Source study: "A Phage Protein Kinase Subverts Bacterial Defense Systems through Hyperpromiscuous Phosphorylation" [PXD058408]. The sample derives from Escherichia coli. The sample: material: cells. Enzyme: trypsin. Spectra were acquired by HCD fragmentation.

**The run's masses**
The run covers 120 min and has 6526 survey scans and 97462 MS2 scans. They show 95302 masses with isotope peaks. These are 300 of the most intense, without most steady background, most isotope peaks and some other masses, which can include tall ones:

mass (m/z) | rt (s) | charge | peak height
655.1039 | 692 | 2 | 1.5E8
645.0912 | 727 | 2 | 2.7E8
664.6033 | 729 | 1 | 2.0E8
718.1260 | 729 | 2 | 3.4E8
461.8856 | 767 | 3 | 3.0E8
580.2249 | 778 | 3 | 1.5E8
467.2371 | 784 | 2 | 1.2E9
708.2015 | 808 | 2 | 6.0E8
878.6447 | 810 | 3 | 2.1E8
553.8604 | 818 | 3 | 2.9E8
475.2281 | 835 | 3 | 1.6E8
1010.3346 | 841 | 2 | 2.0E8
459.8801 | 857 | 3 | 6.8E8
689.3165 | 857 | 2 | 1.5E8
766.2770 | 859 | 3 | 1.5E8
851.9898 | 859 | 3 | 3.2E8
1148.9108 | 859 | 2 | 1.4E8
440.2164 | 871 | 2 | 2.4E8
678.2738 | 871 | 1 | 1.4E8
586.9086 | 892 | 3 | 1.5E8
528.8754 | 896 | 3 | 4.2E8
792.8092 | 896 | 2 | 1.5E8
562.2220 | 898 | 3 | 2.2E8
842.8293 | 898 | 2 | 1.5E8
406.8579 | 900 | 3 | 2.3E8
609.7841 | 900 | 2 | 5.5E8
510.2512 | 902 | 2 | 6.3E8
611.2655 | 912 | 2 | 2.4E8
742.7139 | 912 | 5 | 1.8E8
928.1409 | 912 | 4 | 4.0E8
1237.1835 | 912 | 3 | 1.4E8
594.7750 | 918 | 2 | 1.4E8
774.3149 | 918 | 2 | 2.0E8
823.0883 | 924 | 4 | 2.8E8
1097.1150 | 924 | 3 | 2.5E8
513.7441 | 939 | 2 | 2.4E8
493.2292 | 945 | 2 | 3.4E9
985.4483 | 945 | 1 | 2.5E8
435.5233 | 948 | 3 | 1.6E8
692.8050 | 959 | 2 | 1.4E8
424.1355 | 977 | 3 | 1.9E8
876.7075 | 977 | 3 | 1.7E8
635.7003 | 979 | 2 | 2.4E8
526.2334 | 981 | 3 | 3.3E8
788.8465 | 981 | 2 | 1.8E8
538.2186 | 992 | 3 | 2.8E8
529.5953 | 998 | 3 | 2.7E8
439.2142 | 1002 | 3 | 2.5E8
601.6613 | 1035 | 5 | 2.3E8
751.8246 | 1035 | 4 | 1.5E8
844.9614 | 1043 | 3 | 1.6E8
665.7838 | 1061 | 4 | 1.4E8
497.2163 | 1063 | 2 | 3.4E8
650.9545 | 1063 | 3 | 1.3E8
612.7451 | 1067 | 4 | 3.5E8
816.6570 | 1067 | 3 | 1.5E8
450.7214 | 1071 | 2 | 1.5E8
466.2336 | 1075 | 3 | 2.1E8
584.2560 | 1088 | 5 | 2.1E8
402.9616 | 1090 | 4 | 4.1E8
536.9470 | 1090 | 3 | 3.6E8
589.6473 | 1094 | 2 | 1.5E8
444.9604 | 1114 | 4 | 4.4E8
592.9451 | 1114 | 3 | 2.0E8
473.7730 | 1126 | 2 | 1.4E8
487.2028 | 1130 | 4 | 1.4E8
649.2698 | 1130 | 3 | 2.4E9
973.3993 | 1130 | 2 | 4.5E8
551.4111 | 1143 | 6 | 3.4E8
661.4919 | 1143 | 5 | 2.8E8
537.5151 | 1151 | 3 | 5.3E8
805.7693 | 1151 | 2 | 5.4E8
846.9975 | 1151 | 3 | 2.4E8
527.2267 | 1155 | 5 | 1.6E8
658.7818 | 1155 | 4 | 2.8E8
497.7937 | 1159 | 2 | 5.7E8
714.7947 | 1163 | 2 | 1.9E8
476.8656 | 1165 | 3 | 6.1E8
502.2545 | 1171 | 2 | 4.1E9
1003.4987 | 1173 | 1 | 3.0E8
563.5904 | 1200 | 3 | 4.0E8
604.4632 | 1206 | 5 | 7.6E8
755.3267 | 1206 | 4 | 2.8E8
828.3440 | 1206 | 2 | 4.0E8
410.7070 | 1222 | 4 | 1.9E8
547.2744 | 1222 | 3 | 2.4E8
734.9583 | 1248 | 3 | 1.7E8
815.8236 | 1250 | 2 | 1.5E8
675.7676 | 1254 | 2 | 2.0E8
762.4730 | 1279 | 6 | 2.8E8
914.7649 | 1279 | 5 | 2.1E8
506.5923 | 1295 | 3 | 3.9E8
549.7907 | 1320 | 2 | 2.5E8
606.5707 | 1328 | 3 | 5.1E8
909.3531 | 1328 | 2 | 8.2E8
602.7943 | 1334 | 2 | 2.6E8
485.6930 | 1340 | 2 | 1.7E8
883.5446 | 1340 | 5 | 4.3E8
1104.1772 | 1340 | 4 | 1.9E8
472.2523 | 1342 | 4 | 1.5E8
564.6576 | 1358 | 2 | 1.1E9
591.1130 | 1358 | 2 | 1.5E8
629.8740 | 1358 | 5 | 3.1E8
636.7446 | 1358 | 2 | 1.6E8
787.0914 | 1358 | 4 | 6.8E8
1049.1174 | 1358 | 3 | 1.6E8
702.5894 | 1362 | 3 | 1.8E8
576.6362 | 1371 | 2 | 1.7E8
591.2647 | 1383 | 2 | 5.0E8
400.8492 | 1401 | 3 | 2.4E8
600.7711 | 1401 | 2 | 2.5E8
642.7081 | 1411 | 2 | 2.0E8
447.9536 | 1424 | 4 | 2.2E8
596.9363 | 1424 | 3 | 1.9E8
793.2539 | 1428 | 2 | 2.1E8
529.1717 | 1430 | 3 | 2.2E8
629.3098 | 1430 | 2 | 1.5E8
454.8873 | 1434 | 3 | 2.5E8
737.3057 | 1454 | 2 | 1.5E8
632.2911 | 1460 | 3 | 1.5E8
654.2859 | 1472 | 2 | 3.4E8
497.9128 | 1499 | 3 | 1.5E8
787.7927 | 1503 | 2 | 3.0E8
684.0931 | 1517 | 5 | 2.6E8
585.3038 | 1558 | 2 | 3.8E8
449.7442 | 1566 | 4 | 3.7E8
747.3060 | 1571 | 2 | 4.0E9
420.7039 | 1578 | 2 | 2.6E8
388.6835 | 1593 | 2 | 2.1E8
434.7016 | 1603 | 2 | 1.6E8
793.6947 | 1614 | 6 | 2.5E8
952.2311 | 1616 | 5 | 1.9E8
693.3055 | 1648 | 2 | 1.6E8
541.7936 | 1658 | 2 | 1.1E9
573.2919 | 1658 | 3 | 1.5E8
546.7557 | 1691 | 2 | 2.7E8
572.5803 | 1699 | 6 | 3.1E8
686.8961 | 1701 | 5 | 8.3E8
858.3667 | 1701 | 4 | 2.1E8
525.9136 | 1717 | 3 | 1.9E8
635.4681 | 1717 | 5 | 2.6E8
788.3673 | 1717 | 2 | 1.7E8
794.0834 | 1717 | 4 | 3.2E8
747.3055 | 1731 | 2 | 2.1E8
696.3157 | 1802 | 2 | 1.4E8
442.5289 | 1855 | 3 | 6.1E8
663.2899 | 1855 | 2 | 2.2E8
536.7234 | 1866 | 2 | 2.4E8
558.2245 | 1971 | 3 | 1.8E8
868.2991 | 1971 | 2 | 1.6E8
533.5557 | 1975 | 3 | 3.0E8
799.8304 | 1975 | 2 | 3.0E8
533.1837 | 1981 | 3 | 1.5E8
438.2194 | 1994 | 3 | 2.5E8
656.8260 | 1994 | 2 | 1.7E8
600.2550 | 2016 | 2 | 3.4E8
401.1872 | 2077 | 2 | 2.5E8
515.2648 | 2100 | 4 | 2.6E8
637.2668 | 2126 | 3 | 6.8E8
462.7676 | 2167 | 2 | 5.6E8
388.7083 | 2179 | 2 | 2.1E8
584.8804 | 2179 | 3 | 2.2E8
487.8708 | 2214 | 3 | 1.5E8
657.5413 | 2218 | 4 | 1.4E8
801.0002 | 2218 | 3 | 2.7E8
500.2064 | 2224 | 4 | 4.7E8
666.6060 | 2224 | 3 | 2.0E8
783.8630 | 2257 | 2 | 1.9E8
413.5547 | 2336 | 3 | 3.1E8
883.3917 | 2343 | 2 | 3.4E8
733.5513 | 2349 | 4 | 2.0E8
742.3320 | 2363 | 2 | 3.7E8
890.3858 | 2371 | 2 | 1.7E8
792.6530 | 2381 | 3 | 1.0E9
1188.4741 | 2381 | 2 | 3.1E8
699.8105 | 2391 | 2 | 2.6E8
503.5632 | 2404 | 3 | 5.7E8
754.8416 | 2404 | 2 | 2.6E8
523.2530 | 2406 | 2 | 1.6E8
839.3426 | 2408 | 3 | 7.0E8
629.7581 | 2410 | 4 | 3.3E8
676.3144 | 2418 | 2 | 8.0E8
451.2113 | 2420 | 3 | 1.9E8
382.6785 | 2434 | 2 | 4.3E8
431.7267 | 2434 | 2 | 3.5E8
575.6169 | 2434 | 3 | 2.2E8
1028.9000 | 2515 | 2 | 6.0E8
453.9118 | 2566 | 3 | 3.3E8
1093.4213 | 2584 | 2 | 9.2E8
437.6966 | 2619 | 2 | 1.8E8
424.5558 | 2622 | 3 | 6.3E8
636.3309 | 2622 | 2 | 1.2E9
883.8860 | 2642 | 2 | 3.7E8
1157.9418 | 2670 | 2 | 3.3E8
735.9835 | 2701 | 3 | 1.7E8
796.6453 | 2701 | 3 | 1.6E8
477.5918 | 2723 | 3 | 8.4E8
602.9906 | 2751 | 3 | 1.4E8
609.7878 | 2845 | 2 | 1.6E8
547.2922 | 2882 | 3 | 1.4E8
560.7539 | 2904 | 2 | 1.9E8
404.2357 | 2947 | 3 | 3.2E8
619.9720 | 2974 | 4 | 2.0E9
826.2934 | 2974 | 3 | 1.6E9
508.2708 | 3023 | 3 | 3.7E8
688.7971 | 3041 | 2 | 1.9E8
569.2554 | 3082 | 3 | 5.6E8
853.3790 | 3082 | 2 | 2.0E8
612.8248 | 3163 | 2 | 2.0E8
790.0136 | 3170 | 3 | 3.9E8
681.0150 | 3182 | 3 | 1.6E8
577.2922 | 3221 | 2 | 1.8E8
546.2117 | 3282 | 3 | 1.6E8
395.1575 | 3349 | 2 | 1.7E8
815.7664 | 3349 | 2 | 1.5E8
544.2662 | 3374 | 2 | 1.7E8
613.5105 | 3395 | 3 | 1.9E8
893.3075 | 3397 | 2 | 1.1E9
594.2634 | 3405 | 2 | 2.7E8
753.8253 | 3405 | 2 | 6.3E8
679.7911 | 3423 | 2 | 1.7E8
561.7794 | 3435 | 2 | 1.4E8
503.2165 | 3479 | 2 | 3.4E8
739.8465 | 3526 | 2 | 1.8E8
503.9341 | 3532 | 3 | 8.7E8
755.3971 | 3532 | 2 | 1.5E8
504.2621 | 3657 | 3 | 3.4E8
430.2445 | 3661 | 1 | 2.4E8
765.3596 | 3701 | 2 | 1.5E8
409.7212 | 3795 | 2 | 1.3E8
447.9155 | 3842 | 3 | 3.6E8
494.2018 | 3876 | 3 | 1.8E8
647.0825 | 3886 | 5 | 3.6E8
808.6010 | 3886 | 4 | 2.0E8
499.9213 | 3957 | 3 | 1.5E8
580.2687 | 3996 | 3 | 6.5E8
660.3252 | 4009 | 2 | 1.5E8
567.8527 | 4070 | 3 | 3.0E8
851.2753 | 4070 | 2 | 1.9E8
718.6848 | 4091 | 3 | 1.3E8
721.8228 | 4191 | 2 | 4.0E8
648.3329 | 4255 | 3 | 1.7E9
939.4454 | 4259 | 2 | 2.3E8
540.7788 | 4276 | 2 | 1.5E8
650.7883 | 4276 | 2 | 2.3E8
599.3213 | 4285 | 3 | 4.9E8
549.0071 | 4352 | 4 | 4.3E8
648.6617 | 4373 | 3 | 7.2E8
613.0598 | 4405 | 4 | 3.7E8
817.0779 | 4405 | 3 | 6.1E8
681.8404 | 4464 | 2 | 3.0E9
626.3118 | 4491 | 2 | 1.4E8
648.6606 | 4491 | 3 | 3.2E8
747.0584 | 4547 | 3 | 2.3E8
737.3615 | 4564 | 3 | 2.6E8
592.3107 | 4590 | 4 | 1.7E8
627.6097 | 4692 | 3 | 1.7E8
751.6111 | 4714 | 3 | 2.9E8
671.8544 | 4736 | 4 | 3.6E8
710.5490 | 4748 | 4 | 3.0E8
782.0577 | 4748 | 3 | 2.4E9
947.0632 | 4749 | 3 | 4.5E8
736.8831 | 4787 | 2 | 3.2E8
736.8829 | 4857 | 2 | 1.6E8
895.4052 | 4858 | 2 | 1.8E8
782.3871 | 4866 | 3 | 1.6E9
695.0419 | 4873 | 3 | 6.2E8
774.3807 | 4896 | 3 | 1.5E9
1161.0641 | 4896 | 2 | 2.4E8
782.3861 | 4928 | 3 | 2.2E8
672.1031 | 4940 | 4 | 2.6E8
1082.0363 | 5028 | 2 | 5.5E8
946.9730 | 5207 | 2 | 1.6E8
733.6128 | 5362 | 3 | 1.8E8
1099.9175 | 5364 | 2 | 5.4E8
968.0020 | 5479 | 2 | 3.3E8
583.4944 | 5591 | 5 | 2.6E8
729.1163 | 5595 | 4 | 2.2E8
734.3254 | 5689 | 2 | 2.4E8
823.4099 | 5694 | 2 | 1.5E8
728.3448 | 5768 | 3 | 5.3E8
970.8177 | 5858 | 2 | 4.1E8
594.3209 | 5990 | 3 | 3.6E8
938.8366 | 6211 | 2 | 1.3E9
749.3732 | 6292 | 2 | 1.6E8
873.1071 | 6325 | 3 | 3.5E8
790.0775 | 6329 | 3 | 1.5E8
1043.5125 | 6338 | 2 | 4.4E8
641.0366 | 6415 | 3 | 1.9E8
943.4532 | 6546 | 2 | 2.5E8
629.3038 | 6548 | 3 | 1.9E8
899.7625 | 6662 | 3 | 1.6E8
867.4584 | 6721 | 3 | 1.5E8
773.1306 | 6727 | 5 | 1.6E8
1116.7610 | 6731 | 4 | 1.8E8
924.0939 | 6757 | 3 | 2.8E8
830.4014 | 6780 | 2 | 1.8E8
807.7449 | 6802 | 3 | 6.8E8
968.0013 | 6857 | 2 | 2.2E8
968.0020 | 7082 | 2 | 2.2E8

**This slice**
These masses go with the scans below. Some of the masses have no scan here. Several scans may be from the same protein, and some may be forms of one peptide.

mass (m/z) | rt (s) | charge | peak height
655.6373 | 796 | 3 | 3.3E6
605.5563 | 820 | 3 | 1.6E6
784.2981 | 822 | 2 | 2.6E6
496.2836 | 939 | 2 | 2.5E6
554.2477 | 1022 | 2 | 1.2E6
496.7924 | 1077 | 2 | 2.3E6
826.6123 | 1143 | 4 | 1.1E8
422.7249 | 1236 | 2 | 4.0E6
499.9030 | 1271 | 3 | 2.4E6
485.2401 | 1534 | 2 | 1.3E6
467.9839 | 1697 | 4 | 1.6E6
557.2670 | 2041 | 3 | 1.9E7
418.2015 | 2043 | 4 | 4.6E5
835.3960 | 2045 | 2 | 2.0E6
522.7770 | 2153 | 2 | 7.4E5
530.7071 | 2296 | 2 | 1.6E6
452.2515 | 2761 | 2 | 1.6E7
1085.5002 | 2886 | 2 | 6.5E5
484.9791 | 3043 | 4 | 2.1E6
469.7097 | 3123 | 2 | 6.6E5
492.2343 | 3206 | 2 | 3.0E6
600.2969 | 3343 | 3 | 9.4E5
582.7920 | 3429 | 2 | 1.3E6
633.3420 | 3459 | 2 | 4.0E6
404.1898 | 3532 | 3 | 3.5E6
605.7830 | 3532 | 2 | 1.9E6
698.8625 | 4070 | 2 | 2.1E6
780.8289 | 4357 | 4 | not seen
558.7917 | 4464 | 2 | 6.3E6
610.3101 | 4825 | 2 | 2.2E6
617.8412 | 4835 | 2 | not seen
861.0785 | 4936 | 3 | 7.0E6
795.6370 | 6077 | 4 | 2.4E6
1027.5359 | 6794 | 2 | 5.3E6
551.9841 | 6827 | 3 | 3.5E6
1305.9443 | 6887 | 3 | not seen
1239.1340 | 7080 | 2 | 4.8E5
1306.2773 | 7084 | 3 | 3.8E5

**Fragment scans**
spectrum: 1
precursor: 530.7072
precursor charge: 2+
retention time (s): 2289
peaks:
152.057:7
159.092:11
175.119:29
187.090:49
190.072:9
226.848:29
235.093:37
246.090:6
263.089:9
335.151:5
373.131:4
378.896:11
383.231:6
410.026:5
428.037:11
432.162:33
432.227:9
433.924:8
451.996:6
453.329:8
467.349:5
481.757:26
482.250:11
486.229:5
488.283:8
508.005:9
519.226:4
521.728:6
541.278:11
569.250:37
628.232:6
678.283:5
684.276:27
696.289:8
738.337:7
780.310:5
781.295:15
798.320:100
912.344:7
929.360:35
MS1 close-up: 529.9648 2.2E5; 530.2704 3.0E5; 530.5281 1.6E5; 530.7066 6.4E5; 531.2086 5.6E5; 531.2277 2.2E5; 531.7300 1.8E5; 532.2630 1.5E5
Ion assignments:
ion	m/z
y1	175.119
y2	335.151
y4	569.250
y5	684.276
y6	798.320
y7	929.360
b2	263.089
y6-H2O	780.310
y6-NH3	781.295
a2	235.093
internal MN	246.090
Peptide call: MMNDSFC[Carbamidomethyl]R
Probability correct: 99%
Runners-up: none

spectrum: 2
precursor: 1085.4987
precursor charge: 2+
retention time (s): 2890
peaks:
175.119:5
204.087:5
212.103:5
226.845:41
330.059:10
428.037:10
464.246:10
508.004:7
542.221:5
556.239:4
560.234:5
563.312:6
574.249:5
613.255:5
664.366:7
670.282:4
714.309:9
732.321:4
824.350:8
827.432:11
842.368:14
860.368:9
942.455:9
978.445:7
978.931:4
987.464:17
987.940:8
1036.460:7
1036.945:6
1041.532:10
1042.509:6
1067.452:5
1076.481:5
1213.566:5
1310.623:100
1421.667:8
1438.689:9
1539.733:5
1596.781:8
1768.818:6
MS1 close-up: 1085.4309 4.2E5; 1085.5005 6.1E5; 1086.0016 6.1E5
Ion assignments:
ion	m/z
y1	175.119
y4	464.246
y5	563.312
y6	664.366
y7	827.432
y8	942.455
y9	1041.532
y11	1213.566
y12	1310.623
y13	1438.689
y14	1539.733
y15	1596.781
y17	1768.818
b7	574.249
b9	732.321
b10	860.368
y13-NH3	1421.667
b3-H2O	212.103
b7-H2O	556.239
b8-H2O	613.255
b9-H2O	714.309
b10-H2O	842.368
prec-H2O++	1076.481
Peptide call: ATGATGDGTQPGDVDYTVSTTR
Probability correct: 99%
Runners-up: none

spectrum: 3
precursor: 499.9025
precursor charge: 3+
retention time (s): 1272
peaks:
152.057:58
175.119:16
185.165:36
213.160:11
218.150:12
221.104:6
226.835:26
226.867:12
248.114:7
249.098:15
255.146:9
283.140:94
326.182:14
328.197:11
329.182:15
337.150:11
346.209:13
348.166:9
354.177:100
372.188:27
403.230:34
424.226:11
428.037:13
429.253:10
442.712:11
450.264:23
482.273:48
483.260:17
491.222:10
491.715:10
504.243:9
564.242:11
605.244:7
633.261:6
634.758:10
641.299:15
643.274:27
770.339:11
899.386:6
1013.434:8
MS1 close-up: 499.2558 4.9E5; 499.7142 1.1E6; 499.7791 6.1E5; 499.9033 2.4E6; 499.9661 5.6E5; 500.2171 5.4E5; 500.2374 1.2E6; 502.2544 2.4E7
Ion assignments:
ion	m/z
y1	175.119
y4	504.243
y5	641.299
y6	770.339
y7	899.386
y8	1013.434
y9++	564.242
y11++	643.274
b2	213.160
y11-NH3++	634.758
a2	185.165
Peptide call: VLSANNEEHEAER
Probability correct: 99%
Runners-up: none

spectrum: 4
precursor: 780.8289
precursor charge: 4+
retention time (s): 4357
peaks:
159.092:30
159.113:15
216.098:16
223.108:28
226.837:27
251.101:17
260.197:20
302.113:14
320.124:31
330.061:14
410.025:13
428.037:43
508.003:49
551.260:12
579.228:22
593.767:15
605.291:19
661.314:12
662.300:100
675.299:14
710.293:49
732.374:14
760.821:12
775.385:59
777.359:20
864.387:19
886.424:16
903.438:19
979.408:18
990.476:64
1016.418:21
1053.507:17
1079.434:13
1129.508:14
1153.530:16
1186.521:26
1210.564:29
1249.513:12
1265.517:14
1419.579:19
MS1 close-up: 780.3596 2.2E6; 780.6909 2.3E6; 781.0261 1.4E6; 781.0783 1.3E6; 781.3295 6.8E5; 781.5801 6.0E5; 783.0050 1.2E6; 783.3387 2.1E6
Ion assignments:
ion	m/z
y7	777.359
y8	864.387
y9	979.408
y12	1265.517
y14	1419.579
y14++	710.293
y15++	760.821
y23++	1249.513
b2	251.101
b3-H2O	320.124
a2	223.108
immonium W	159.092
Peptide call: YSSVWFDSNDHYVTPGNGDDSGDASYHK
Probability correct: 90%
Runners-up: none

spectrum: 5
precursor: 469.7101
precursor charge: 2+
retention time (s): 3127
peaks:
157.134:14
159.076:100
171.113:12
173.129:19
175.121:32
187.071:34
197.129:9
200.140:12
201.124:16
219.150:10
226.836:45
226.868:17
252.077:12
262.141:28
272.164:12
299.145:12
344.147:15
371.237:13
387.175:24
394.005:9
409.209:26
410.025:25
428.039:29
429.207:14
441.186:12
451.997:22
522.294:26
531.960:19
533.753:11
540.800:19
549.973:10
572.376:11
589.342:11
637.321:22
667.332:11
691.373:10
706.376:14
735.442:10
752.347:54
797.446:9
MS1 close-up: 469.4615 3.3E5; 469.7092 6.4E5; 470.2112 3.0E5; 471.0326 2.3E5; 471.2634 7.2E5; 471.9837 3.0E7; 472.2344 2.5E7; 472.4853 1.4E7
Ion assignments:
ion	m/z
y2	262.141
y3	409.209
y4	522.294
y5	637.321
y6	752.347
b2	187.071
a2	159.076
internal DDL	344.147
Peptide call: DADDLFDK
Probability correct: 99%
Runners-up: none

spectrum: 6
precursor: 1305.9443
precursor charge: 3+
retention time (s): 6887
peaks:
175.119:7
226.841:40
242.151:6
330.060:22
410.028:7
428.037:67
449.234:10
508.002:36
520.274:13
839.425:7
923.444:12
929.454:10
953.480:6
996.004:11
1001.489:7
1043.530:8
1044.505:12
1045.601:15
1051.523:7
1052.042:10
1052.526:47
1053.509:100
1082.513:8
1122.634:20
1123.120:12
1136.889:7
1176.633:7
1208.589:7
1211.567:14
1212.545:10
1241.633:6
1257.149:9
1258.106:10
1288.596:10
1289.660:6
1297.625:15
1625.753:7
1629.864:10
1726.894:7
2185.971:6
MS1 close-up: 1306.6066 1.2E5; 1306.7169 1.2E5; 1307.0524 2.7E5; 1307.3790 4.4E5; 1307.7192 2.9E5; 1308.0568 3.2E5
Ion assignments:
ion	m/z
y5	449.234
y6	520.274
y9	839.425
y10	953.480
y11	1082.513
y12	1211.567
y16	1625.753
b2	242.151
Peptide call: LQLESVMLVELATFGGGEDDWADEVEENGYVASGSAK
Probability correct: 60%
Runners-up: none

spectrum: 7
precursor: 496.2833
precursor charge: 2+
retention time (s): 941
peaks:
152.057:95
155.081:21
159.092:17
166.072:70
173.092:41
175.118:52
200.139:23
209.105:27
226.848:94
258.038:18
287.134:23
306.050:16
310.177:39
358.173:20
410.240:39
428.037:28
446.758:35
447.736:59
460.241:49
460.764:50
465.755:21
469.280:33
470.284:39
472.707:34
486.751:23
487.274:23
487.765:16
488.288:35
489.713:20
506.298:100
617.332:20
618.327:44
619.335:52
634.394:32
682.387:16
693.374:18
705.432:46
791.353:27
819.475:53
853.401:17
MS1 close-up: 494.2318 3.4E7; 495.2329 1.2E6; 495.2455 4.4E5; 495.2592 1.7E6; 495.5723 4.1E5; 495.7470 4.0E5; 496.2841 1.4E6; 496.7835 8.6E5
Ion assignments:
ion	m/z
y2	310.177
y4	506.298
y5	634.394
y6	705.432
y7	819.475
y7++	410.240
y8++	460.764
b2	173.092
b3	287.134
b4	358.173
b7	682.387
y4-H2O	488.288
b2-H2O	155.081
prec-H2O++	487.274
prec-NH3++	487.765
Peptide call: ATNAKPVYK
Probability correct: 99%
Runners-up: none

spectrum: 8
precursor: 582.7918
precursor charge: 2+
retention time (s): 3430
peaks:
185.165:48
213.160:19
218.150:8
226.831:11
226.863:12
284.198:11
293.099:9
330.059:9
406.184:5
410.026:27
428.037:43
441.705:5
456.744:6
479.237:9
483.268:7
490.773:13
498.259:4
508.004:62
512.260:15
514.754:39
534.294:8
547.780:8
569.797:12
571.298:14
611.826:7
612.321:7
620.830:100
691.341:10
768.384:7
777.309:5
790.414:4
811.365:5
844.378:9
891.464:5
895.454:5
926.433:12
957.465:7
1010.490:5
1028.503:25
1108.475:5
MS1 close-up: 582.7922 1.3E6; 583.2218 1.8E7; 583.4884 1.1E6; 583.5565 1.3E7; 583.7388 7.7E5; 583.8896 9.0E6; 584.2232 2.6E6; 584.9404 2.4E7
Ion assignments:
ion	m/z
y6	691.341
y7	790.414
y8	891.464
Peptide call: AAMTVAALC[Carbamidomethyl]EK
Probability correct: 90%
Runners-up: none

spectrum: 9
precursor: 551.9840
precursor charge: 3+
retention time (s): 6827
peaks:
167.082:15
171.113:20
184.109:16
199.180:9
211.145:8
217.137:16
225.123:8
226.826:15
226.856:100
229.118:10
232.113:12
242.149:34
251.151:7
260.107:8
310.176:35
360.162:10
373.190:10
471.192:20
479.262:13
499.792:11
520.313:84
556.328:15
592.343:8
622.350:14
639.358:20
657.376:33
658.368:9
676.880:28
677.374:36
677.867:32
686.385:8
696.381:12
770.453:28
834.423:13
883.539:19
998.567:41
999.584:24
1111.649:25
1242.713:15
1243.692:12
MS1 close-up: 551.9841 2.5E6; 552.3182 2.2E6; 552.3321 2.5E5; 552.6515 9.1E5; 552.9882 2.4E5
Ion assignments:
ion	m/z
y2	310.176
y4	520.313
y5	657.376
y6	770.453
y7	883.539
y8	998.567
y8++	499.792
y9	1111.649
y9++	556.328
b2	171.113
y11-H2O++	676.880
b6-NH3	639.358
internal PI	211.145
internal LD	229.118
internal QM-CO	232.113
internal IQ	242.149
internal LH	251.151
internal QM	260.107
internal IQM	373.190
internal DLLH	479.262
Peptide call: GLIQMLDLLHPIYK
Probability correct: 99%
Runners-up: none

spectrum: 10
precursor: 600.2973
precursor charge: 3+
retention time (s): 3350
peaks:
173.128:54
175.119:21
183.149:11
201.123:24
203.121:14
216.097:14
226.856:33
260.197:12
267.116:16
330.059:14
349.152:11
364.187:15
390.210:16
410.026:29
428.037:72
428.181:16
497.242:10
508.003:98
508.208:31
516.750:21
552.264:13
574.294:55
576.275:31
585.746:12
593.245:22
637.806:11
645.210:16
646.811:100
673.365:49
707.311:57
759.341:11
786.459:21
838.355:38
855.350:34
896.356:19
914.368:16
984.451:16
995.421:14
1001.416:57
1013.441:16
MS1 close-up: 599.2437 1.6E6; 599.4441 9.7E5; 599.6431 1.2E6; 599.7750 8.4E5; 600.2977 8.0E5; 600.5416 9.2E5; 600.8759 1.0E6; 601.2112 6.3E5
Ion assignments:
ion	m/z
y1	175.119
y5	574.294
y6	673.365
b8	914.368
b9	1013.441
b8-H2O	896.356
b9-H2O	995.421
Peptide call: MQAHSEETVIVGDNLR
Probability correct: 90%
Runners-up: none

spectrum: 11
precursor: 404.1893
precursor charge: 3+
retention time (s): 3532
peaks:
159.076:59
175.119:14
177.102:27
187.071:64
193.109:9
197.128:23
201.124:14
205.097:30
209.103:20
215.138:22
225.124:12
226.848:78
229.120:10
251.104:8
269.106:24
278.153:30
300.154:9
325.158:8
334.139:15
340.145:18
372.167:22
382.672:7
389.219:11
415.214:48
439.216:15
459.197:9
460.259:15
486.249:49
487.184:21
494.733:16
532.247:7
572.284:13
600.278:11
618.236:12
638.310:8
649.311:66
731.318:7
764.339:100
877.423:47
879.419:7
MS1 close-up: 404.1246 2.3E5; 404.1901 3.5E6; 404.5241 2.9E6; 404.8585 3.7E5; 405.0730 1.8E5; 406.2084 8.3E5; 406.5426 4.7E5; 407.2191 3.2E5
Ion assignments:
ion	m/z
y2	278.153
y3	415.214
y4	486.249
y5	649.311
y5++	325.158
y6	764.339
y6++	382.672
y7	877.423
y7++	439.216
y9++	532.247
b2	205.097
b3	334.139
y8-H2O++	494.733
a2	177.102
internal GE-CO	159.076
internal GE	187.071
internal LD-CO	201.124
internal AH	209.103
internal LD	229.120
internal HM	269.106
internal GEL	300.154
internal AHM	340.145
internal YAH	372.167
Peptide call: FGELDYAHMK
Probability correct: 99%
Runners-up: none

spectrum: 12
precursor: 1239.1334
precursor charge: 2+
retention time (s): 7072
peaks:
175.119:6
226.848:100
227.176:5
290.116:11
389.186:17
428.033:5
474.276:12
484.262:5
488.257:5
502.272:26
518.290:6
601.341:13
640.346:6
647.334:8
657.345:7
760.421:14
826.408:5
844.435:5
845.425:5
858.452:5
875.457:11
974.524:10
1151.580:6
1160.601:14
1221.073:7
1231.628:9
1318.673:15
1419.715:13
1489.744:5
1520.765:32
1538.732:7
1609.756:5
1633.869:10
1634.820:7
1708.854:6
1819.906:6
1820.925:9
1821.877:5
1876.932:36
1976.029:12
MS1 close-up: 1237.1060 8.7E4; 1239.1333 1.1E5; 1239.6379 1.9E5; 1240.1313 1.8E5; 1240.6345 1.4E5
Ion assignments:
ion	m/z
y1	175.119
y4	518.290
y5	647.334
y6	760.421
y7	875.457
y8	974.524
y9	1160.601
y10	1231.628
y11	1318.673
y12	1419.715
y13	1520.765
y14	1633.869
y16	1819.906
y17	1876.932
y18	1976.029
b3	290.116
b4	389.186
b5	502.272
b6	601.341
b9	844.435
y21-NH3++	1151.580
b5-H2O	484.262
b7-H2O	640.346
b9-H2O	826.408
a5	474.276
Peptide call: TGMVLVGGEITTSAWVDIEEITR
Probability correct: 99%
Runners-up: none

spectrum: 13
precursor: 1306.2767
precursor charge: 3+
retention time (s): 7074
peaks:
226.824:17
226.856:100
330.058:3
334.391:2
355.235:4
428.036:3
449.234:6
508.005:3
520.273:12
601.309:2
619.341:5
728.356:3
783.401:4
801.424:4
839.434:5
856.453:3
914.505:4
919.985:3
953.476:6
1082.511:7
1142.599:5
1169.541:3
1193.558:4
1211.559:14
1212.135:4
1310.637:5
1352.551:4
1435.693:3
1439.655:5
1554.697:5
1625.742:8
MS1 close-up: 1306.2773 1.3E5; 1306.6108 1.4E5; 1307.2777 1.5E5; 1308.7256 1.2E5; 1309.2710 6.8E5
Ion assignments:
ion	m/z
y5	449.234
y6	520.273
y7	619.341
y9	839.434
y10	953.476
y11	1082.511
y12	1211.559
y13	1310.637
y14	1439.655
y15	1554.697
y16	1625.742
b3	355.235
b7	801.424
b8	914.505
b10	1142.599
y12-H2O	1193.558
b7-H2O	783.401
Peptide call: LQLESVMLVELATFGGGEDDWADEVEENGYVASGSAK picked at isotope +1
Probability correct: 90%
Runners-up: none

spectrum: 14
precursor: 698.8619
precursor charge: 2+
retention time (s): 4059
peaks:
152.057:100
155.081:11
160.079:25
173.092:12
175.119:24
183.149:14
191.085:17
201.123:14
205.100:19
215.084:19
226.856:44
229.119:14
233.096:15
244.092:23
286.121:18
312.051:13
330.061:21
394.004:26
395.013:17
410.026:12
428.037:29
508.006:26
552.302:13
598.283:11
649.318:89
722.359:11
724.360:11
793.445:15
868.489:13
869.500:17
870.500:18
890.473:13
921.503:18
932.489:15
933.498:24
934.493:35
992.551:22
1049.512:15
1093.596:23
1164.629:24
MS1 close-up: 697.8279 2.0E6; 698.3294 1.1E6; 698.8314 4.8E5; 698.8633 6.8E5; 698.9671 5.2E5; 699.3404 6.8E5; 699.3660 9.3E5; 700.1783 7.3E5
Ion assignments:
ion	m/z
y4	552.302
y6	793.445
y7	921.503
y8	992.551
y9	1093.596
y10	1164.629
b2	233.096
b2-H2O	215.084
b3-H2O	286.121
a2	205.100
Peptide call: MTATAQQLEYLK
Probability correct: 99%
Runners-up: none

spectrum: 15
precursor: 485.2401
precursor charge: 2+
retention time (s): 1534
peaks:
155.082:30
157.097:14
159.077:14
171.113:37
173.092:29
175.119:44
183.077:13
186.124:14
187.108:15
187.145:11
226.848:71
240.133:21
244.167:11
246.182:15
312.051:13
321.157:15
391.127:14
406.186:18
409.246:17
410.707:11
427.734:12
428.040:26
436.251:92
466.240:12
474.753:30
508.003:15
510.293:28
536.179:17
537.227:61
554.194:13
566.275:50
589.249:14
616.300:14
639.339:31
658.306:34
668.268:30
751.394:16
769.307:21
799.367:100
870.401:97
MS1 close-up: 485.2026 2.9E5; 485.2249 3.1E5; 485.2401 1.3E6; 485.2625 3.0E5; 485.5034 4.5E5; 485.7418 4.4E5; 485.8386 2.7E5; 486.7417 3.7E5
Ion assignments:
ion	m/z
y2	246.182
y3	409.246
y4	510.293
y5	639.339
y6	799.367
y7	870.401
b2	171.113
internal C[Carbamidomethyl]ET	391.127
internal C[Carbamidomethyl]ETY	554.194
Peptide call: VAC[Carbamidomethyl]ETYVK
Probability correct: 99%
Runners-up: none

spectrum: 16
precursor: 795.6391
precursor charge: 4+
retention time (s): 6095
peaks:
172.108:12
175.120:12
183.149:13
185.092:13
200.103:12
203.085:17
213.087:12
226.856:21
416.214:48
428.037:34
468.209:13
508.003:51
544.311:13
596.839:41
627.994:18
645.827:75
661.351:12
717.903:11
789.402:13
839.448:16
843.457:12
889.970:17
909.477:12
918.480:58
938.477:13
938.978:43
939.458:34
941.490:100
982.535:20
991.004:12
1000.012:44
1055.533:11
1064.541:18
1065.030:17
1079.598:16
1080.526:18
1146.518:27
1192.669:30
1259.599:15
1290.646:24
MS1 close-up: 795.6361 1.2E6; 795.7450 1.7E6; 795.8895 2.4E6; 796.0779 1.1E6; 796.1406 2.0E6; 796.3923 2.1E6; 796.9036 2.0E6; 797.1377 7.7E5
Ion assignments:
ion	m/z
y4	416.214
y5	544.311
y8	843.457
y11	1192.669
y11++	596.839
y13++	717.903
y15++	839.448
y16++	889.970
y17++	918.480
y18++	1000.012
y19++	1064.541
y17-H2O++	909.477
y18-H2O++	991.004
y19-H2O++	1055.533
b2-H2O	213.087
Peptide call: ETISETYDLEYGTDQLEIHVDAIKPGDK
Probability correct: 90%
Runners-up: none

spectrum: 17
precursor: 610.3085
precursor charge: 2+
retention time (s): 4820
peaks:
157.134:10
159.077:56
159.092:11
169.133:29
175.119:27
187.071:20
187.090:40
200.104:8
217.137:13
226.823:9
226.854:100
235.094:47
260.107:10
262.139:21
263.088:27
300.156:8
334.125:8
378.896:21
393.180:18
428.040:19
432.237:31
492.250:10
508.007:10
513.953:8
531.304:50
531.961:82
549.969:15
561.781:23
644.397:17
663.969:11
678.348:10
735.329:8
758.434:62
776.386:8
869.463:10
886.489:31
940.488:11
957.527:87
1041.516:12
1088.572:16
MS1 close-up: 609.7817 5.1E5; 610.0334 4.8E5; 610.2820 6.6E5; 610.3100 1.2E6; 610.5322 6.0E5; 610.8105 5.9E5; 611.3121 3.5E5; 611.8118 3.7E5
Ion assignments:
ion	m/z
y1	175.119
y3	432.237
y4	531.304
y6	758.434
y7	886.489
y8	957.527
y9	1088.572
b2	263.088
b3	334.125
y7-NH3	869.463
a2	235.094
internal AQ	200.104
immonium W	159.092
Peptide call: MMAQNIVAWR
Probability correct: 99%
Runners-up: none

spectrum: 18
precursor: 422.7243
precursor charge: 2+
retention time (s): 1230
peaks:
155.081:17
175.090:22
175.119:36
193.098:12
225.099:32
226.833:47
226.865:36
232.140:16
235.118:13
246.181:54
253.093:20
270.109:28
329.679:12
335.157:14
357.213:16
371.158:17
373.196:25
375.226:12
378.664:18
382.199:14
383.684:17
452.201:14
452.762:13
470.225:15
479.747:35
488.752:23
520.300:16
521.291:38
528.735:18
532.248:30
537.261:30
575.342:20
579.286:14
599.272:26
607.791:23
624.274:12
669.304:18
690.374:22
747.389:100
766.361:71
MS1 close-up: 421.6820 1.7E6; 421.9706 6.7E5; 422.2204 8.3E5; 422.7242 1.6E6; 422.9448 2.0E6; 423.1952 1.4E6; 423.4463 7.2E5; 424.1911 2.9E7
Ion assignments:
ion	m/z
y2	246.181
y3	375.226
y5	575.342
y6	690.374
y7	747.389
b2	155.081
b3	270.109
b4	371.158
b5	470.225
b6	599.272
y3-H2O	357.213
Peptide call: PGDTVEVK
Probability correct: 99%
Runners-up: none

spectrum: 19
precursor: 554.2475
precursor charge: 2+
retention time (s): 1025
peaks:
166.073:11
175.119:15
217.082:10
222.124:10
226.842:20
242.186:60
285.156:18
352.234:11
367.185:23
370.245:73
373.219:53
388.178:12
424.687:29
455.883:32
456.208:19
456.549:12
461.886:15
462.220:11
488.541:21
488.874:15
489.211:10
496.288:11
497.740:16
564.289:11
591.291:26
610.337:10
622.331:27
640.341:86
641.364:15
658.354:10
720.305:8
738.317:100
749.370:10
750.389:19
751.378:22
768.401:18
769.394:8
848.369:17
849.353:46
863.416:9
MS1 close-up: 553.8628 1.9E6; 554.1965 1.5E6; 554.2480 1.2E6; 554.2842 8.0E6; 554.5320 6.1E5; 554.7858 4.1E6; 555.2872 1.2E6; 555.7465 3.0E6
Ion assignments:
ion	m/z
y1	175.119
y4	564.289
y6	749.370
y7	863.416
a2	217.082
Peptide call: DENGQFQNR
Probability correct: 90%
Runners-up: none

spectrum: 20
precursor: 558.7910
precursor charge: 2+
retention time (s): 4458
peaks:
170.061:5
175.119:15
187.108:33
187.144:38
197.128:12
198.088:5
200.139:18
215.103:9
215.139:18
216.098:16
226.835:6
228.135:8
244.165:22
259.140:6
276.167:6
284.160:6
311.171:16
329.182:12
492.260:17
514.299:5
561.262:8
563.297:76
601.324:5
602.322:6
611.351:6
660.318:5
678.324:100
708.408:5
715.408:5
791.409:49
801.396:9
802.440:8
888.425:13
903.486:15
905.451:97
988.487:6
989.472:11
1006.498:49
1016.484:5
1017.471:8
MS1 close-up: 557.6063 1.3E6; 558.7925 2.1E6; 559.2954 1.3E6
Ion assignments:
ion	m/z
y2	244.165
y5	601.324
b2	215.103
b6-H2O	611.351
a2	187.108
Peptide call: DVTSLLEDPK
Probability correct: 90%
Runners-up: none

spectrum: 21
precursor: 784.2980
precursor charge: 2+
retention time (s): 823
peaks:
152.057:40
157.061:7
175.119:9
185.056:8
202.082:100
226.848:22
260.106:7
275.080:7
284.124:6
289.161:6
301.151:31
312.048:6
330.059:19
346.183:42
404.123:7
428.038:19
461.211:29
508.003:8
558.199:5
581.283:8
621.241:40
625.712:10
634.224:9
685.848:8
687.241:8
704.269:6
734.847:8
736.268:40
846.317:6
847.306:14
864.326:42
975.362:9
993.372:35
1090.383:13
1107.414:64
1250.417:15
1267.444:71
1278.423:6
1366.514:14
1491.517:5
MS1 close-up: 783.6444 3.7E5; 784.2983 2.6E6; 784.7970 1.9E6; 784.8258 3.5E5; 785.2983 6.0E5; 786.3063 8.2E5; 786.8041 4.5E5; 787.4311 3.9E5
Ion assignments:
ion	m/z
y1	175.119
y2	289.161
y3	346.183
y4	461.211
y5	621.241
y6	736.268
y7	864.326
y8	993.372
y9	1107.414
y10	1267.444
y10++	634.224
y11	1366.514
b2	202.082
b3	301.151
b6	704.269
y7-H2O	846.317
y7-NH3	847.306
y8-H2O	975.362
y9-NH3	1090.383
y10-NH3	1250.417
y10-NH3++	625.712
b2-NH3	185.056
b3-NH3	284.124
b5-NH3	558.199
b6-NH3	687.241
internal VC[Carbamidomethyl]	260.106
internal C[Carbamidomethyl]N	275.080
internal C[Carbamidomethyl]NE	404.123
Peptide call: SNVC[Carbamidomethyl]NEQDC[Carbamidomethyl]N[Deamidated]GNR
Probability correct: 99%
Runners-up: none

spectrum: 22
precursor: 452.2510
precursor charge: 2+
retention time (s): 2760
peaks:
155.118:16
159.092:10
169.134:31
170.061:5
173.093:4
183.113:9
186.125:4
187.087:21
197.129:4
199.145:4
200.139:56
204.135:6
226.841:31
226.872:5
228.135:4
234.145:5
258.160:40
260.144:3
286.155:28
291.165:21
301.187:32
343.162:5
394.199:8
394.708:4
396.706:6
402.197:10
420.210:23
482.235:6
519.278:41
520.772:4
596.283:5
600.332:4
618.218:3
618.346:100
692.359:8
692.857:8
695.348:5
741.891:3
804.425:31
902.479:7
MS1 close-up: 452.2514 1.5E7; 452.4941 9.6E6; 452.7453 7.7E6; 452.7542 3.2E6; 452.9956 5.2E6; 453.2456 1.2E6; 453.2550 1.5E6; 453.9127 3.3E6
Ion assignments:
ion	m/z
y2	234.145
y3	291.165
y4	420.210
y5	519.278
y5++	260.144
y6	618.346
y7	804.425
b2	286.155
y4-H2O	402.197
y6-H2O	600.332
y7-NH3++	394.199
a2	258.160
internal VV	199.145
immonium W	159.092
Peptide call: VWVVEGSK
Probability correct: 99%
Runners-up: none

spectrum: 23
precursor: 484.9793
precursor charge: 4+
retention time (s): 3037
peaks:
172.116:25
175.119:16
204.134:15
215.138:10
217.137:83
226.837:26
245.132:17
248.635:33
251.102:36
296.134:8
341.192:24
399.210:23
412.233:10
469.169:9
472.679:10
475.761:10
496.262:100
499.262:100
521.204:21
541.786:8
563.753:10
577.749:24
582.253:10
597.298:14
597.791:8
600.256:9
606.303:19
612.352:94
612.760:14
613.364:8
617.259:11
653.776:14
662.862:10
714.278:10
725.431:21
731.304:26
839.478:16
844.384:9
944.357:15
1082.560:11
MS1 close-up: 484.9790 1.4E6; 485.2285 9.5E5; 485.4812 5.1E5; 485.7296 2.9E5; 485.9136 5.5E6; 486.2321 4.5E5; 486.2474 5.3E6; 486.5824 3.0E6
Ion assignments:
ion	m/z
y1	175.119
y3	399.210
y4	496.262
y4++	248.635
b7	944.357
b7++	472.679
b8++	521.204
b9++	577.749
a2	251.102
Peptide call: DYFDHHEPLSTVPSHR
Probability correct: 90%
Runners-up: none
Another precursor seems to contribute: MLEDQNLISAHGK, 3+, precursor 485.91. Ions: y2 204.134, b2 245.132, y3 341.192, y4 412.233, y5 499.262, b5 617.259, y7 725.431, b6 731.304, y8 839.478, b7 844.384, y10 1082.560

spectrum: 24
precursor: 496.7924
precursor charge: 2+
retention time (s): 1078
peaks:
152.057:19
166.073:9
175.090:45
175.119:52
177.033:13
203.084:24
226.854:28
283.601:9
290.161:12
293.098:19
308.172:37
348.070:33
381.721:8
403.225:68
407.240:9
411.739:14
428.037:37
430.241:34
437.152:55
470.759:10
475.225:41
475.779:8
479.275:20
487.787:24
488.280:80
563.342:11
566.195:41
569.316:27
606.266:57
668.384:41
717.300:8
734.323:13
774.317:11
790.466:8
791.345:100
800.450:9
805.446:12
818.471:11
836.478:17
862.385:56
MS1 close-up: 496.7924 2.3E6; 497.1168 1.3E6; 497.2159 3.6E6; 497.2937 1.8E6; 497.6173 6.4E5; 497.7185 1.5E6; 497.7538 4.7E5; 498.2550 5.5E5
Ion assignments:
ion	m/z
y1	175.119
y7	836.478
b7	818.471
b7-H2O	800.450
a7	790.466
prec-H2O++	487.787
prec-NH3++	488.280
Peptide call: RLRASFSR
Probability correct: 35%
Runners-up: none
Another precursor seems to contribute: MAGQMGNER, 2+, precursor 497.21. Ions: b2 203.084, y4 475.225, y5 606.266, y6 734.323, y7 791.345, y8 862.385

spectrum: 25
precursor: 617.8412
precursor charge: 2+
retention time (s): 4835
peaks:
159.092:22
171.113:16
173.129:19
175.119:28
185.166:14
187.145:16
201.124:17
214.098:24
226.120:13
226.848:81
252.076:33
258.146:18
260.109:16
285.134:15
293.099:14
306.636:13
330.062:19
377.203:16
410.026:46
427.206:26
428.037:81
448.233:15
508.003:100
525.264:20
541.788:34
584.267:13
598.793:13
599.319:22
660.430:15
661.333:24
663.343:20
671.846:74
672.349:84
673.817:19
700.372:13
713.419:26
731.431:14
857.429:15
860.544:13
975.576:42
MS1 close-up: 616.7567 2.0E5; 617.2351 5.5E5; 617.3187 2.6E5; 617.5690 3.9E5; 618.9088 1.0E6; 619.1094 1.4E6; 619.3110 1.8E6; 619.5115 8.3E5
Ion assignments:
ion	m/z
y6	660.430
y8	860.544
y9	975.576
b2	260.109
Peptide call: MQDSILTTVVK
Probability correct: 90%
Runners-up: none

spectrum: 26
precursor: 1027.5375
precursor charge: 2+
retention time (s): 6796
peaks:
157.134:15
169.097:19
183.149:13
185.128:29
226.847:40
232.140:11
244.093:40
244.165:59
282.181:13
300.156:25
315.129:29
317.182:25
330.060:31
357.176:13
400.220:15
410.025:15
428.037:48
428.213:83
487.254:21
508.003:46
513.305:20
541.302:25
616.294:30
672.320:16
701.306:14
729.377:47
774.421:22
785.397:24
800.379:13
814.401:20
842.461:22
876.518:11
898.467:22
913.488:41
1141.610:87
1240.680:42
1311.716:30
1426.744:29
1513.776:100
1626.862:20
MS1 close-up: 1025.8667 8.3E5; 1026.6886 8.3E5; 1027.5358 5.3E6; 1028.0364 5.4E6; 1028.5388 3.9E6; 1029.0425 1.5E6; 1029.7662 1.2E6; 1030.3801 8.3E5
Ion assignments:
ion	m/z
y2	244.165
y4	487.254
y5	616.294
y6	729.377
y7	842.461
y10	1141.610
y11	1240.680
y12	1311.716
y13	1426.744
y14	1513.776
y15	1626.862
b2	185.128
b3	300.156
b4	428.213
b5	541.302
b8	814.401
a2	157.134
a4	400.220
a5	513.305
internal DQ	244.093
internal ADQ	315.129
internal DQI	357.176
Peptide call: IADQISDAVLDAILEQDPK
Probability correct: 99%
Runners-up: none

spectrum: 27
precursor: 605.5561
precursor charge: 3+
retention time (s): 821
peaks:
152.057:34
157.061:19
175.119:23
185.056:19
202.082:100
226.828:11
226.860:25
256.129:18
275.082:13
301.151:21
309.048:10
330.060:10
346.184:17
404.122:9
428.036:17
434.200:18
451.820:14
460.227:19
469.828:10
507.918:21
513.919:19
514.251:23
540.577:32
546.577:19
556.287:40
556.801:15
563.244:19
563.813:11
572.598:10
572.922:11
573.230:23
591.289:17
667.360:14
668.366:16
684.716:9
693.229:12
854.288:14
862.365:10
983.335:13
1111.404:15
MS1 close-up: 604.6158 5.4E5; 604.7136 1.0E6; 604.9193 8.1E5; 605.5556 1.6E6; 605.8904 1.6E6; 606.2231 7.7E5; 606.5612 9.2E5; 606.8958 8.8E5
Relative to scan 21, the neutral mass is about 247.07 Da heavier. The peaks in common include scan 21's b2, b3, y1 and y3. Moved by the same mass: that scan's y6 to 983.335.
Ion assignments:
ion	m/z
y1	175.119
y3	346.184
y4	460.227
y6	983.335
b2	202.082
b3	301.151
b2-NH3	185.056
internal C[Carbamidomethyl]NE	404.122
Peptide call: SNVC[Carbamidomethyl]NEQDC[Glutathione]NGNR
Probability correct: 70%
Runners-up: none

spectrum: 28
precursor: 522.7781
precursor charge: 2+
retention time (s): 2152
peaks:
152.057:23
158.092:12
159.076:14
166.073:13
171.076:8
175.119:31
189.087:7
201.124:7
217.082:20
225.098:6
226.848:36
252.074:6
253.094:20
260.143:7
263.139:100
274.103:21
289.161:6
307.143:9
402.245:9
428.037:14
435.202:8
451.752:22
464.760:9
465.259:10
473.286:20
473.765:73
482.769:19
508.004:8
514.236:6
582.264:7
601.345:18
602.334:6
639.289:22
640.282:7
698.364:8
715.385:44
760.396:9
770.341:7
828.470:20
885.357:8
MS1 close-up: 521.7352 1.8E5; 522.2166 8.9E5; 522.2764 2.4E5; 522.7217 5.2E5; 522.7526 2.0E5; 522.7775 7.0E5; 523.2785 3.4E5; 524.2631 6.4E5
Ion assignments:
ion	m/z
y1	175.119
y2	289.161
y3	402.245
y4	473.286
y5	601.345
y6	715.385
y7	828.470
b2	217.082
y1-NH3	158.092
y6-NH3	698.364
a2	189.087
Peptide call: TDINQALNR
Probability correct: 99%
Runners-up: none

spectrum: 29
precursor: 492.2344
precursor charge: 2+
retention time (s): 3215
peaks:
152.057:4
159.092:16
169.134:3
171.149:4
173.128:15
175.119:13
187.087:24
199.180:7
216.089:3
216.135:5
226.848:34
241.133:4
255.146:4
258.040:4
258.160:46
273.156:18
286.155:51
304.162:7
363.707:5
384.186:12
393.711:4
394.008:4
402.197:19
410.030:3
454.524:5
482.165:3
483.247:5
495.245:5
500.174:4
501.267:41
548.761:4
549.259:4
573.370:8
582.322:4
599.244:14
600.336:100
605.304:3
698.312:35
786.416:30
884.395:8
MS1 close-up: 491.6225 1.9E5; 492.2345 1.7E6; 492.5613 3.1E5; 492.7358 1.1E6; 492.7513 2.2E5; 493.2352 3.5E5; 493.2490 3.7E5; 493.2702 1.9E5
Relative to scan 22, the neutral mass is about 79.97 Da heavier. The peaks in common include scan 22's b2. Moved by the same mass: scan 22's y4 to 500.174, y5 to 599.244, y6 to 698.312, y7 to 884.395.
Ion assignments:
ion	m/z
y4	500.174
y5	599.244
y6	698.312
y7	884.395
b2	286.155
y2-H3PO4	216.135
y3-H3PO4	273.156
y4-H3PO4	402.197
y4-H2O	482.165
y5-H3PO4	501.267
y6-H3PO4	600.336
y7-H3PO4	786.416
y7-H3PO4++	393.711
a2	258.160
immonium W	159.092
Peptide call: VWVVEGS[Phospho]K
Probability correct: 99%
Runners-up: none

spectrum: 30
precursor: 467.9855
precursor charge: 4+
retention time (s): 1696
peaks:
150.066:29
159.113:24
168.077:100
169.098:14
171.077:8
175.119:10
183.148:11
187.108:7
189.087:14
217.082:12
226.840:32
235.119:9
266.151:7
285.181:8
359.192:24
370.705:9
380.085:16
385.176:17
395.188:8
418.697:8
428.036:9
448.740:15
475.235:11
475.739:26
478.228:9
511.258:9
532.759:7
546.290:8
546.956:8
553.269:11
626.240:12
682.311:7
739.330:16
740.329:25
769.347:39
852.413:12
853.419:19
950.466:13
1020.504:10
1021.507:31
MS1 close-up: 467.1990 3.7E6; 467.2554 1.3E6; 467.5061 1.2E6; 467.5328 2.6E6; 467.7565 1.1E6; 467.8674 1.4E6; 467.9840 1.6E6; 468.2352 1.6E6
Ion assignments:
ion	m/z
y3	359.192
y5	553.269
y6	682.311
y7	769.347
y7++	385.176
y9++	478.228
b8-H2O++	448.740
Peptide call: AKHLFTSESVSEGHPDK
Probability correct: 90%
Runners-up: none

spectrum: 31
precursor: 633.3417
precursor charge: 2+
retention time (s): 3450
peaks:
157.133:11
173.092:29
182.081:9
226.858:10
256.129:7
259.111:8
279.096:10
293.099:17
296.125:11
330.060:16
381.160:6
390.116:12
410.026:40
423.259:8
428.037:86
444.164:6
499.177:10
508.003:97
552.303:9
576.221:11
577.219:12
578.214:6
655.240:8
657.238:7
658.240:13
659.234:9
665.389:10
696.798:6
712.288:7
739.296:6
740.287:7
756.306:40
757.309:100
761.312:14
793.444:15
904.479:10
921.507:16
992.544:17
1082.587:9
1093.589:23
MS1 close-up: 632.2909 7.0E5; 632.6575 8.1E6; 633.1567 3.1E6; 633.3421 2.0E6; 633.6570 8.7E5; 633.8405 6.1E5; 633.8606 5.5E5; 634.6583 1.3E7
Compared with scan 14, the neutral mass is about 131.04 Da lighter. Shared peaks include that scan's y4, y6, y7, y8 and y9.
Ion assignments:
ion	m/z
y3	423.259
y4	552.303
y5	665.389
y6	793.444
y7	921.507
y8	992.544
y9	1093.589
b2	173.092
y7-NH3	904.479
b3-H2O	256.129
Peptide call: TATAQQLEYLK
Probability correct: 99%
Runners-up: none

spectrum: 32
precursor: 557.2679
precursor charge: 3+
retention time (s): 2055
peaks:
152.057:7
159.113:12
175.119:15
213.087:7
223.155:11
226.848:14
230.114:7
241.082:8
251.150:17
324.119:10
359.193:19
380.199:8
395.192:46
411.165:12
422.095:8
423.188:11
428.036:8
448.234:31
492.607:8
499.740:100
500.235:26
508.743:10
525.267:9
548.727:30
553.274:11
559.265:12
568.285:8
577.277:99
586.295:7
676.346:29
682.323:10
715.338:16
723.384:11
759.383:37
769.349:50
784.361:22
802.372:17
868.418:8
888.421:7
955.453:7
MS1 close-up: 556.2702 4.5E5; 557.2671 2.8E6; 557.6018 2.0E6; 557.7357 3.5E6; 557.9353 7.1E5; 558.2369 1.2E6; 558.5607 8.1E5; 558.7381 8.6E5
Relative to scan 30, the neutral mass is about 199.13 Da lighter. Recurring here: scan 30's y3, y5, y6 and y7.
Ion assignments:
ion	m/z
y3	359.193
y5	553.274
y6	682.323
y7	769.349
y8	868.418
y9	955.453
b2	251.150
b5	586.295
b6	715.338
b7	802.372
b10++	559.265
b5-H2O	568.285
b7-H2O	784.361
a2	223.155
internal SEGH	411.165
Peptide call: HLFTSESVSEGHPDK
Probability correct: 99%
Runners-up: none

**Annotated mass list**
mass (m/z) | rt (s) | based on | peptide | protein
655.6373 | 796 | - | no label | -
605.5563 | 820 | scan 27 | SNVC[Carbamidomethyl]NEQDC[Glutathione]NGNR (uncertain) | pqqU, if the peptide is right
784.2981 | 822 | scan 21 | SNVC[Carbamidomethyl]NEQDC[Carbamidomethyl]N[Deamidated]GNR | pqqU
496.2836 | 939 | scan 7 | ATNAKPVYK | pyrH
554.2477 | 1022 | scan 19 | DENGQFQNR | yhgF
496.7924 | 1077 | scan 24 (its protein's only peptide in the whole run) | RLRASFSR (only a guess) | lptF, if the peptide is right (rests on one peptide)
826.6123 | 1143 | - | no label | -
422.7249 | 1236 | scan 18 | PGDTVEVK | rplS
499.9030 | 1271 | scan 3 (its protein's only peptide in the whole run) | VLSANNEEHEAER | rep (rests on one peptide)
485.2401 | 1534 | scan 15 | VAC[Carbamidomethyl]ETYVK | metK
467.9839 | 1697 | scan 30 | AKHLFTSESVSEGHPDK | metK
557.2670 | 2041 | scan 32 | HLFTSESVSEGHPDK | metK
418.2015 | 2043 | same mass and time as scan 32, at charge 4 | HLFTSESVSEGHPDK | metK
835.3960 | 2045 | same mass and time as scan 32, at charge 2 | HLFTSESVSEGHPDK | metK
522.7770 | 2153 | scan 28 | TDINQALNR | clpB
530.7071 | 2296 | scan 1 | MMNDSFC[Carbamidomethyl]R | yhgF
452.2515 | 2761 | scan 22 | VWVVEGSK | rplS
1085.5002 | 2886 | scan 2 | ATGATGDGTQPGDVDYTVSTTR | pqqU
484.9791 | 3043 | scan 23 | DYFDHHEPLSTVPSHR | yhgF
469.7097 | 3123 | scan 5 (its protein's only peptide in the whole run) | DADDLFDK | dinJ (rests on one peptide)
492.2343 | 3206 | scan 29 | VWVVEGS[Phospho]K | rplS
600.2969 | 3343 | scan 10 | MQAHSEETVIVGDNLR | nagD
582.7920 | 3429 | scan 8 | AAMTVAALC[Carbamidomethyl]EK | yhgF
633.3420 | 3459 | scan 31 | TATAQQLEYLK | apt
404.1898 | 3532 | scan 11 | FGELDYAHMK | clpB
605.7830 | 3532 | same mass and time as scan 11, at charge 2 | FGELDYAHMK | clpB
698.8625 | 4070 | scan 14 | MTATAQQLEYLK | apt
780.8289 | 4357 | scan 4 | YSSVWFDSNDHYVTPGNGDDSGDASYHK | pqqU
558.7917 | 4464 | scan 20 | DVTSLLEDPK | apt
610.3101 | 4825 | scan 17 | MMAQNIVAWR | yhgF
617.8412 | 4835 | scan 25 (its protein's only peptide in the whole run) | MQDSILTTVVK | btuE (rests on one peptide)
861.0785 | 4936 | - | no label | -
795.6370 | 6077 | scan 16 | ETISETYDLEYGTDQLEIHVDAIKPGDK | apt
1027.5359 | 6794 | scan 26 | IADQISDAVLDAILEQDPK | metK
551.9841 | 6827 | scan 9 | GLIQMLDLLHPIYK | metK
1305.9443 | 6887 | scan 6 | LQLESVMLVELATFGGGEDDWADEVEENGYVASGSAK (uncertain) | -
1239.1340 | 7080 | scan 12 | TGMVLVGGEITTSAWVDIEEITR | metK
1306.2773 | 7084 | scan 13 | LQLESVMLVELATFGGGEDDWADEVEENGYVASGSAK picked at isotope +1 | -

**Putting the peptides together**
- Scans 1, 8, 17, 19 and 23: 5 peptides of Protein YhgF (yhgF, P46837). These scans cover residues 1-8, 207-222, 367-377 and 515-533 of its 773 residues.
- Scans 2, 4 and 21: 3 peptides of Pyrroloquinoline quinone transporter (pqqU, P76115). These scans cover residues 183-204, 419-446 and 577-589 of its 700 residues. Scan 27 may belong here too.
- Scans 9, 12, 15, 26, 30 and 32: 6 peptides of S-adenosylmethionine synthase (metK, P0A819). These scans cover residues 2-37, 40-70 and 340-353 of its 384 residues.
- Scans 11 and 28: 2 peptides of Chaperone protein ClpB (clpB, P63285). These scans cover residues 62-70 and 729-738 of its 857 residues.
- Scans 14, 16, 20 and 31: 4 peptides of Adenine phosphoribosyltransferase (apt, Q8XD48). These scans cover residues 1-12, 30-39 and 94-121 of its 183 residues.
- Scans 18, 22 and 29: 2 peptides of Large ribosomal subunit protein bL19 (rplS, P0A7K8). These scans cover residues 22-37 of its 115 residues.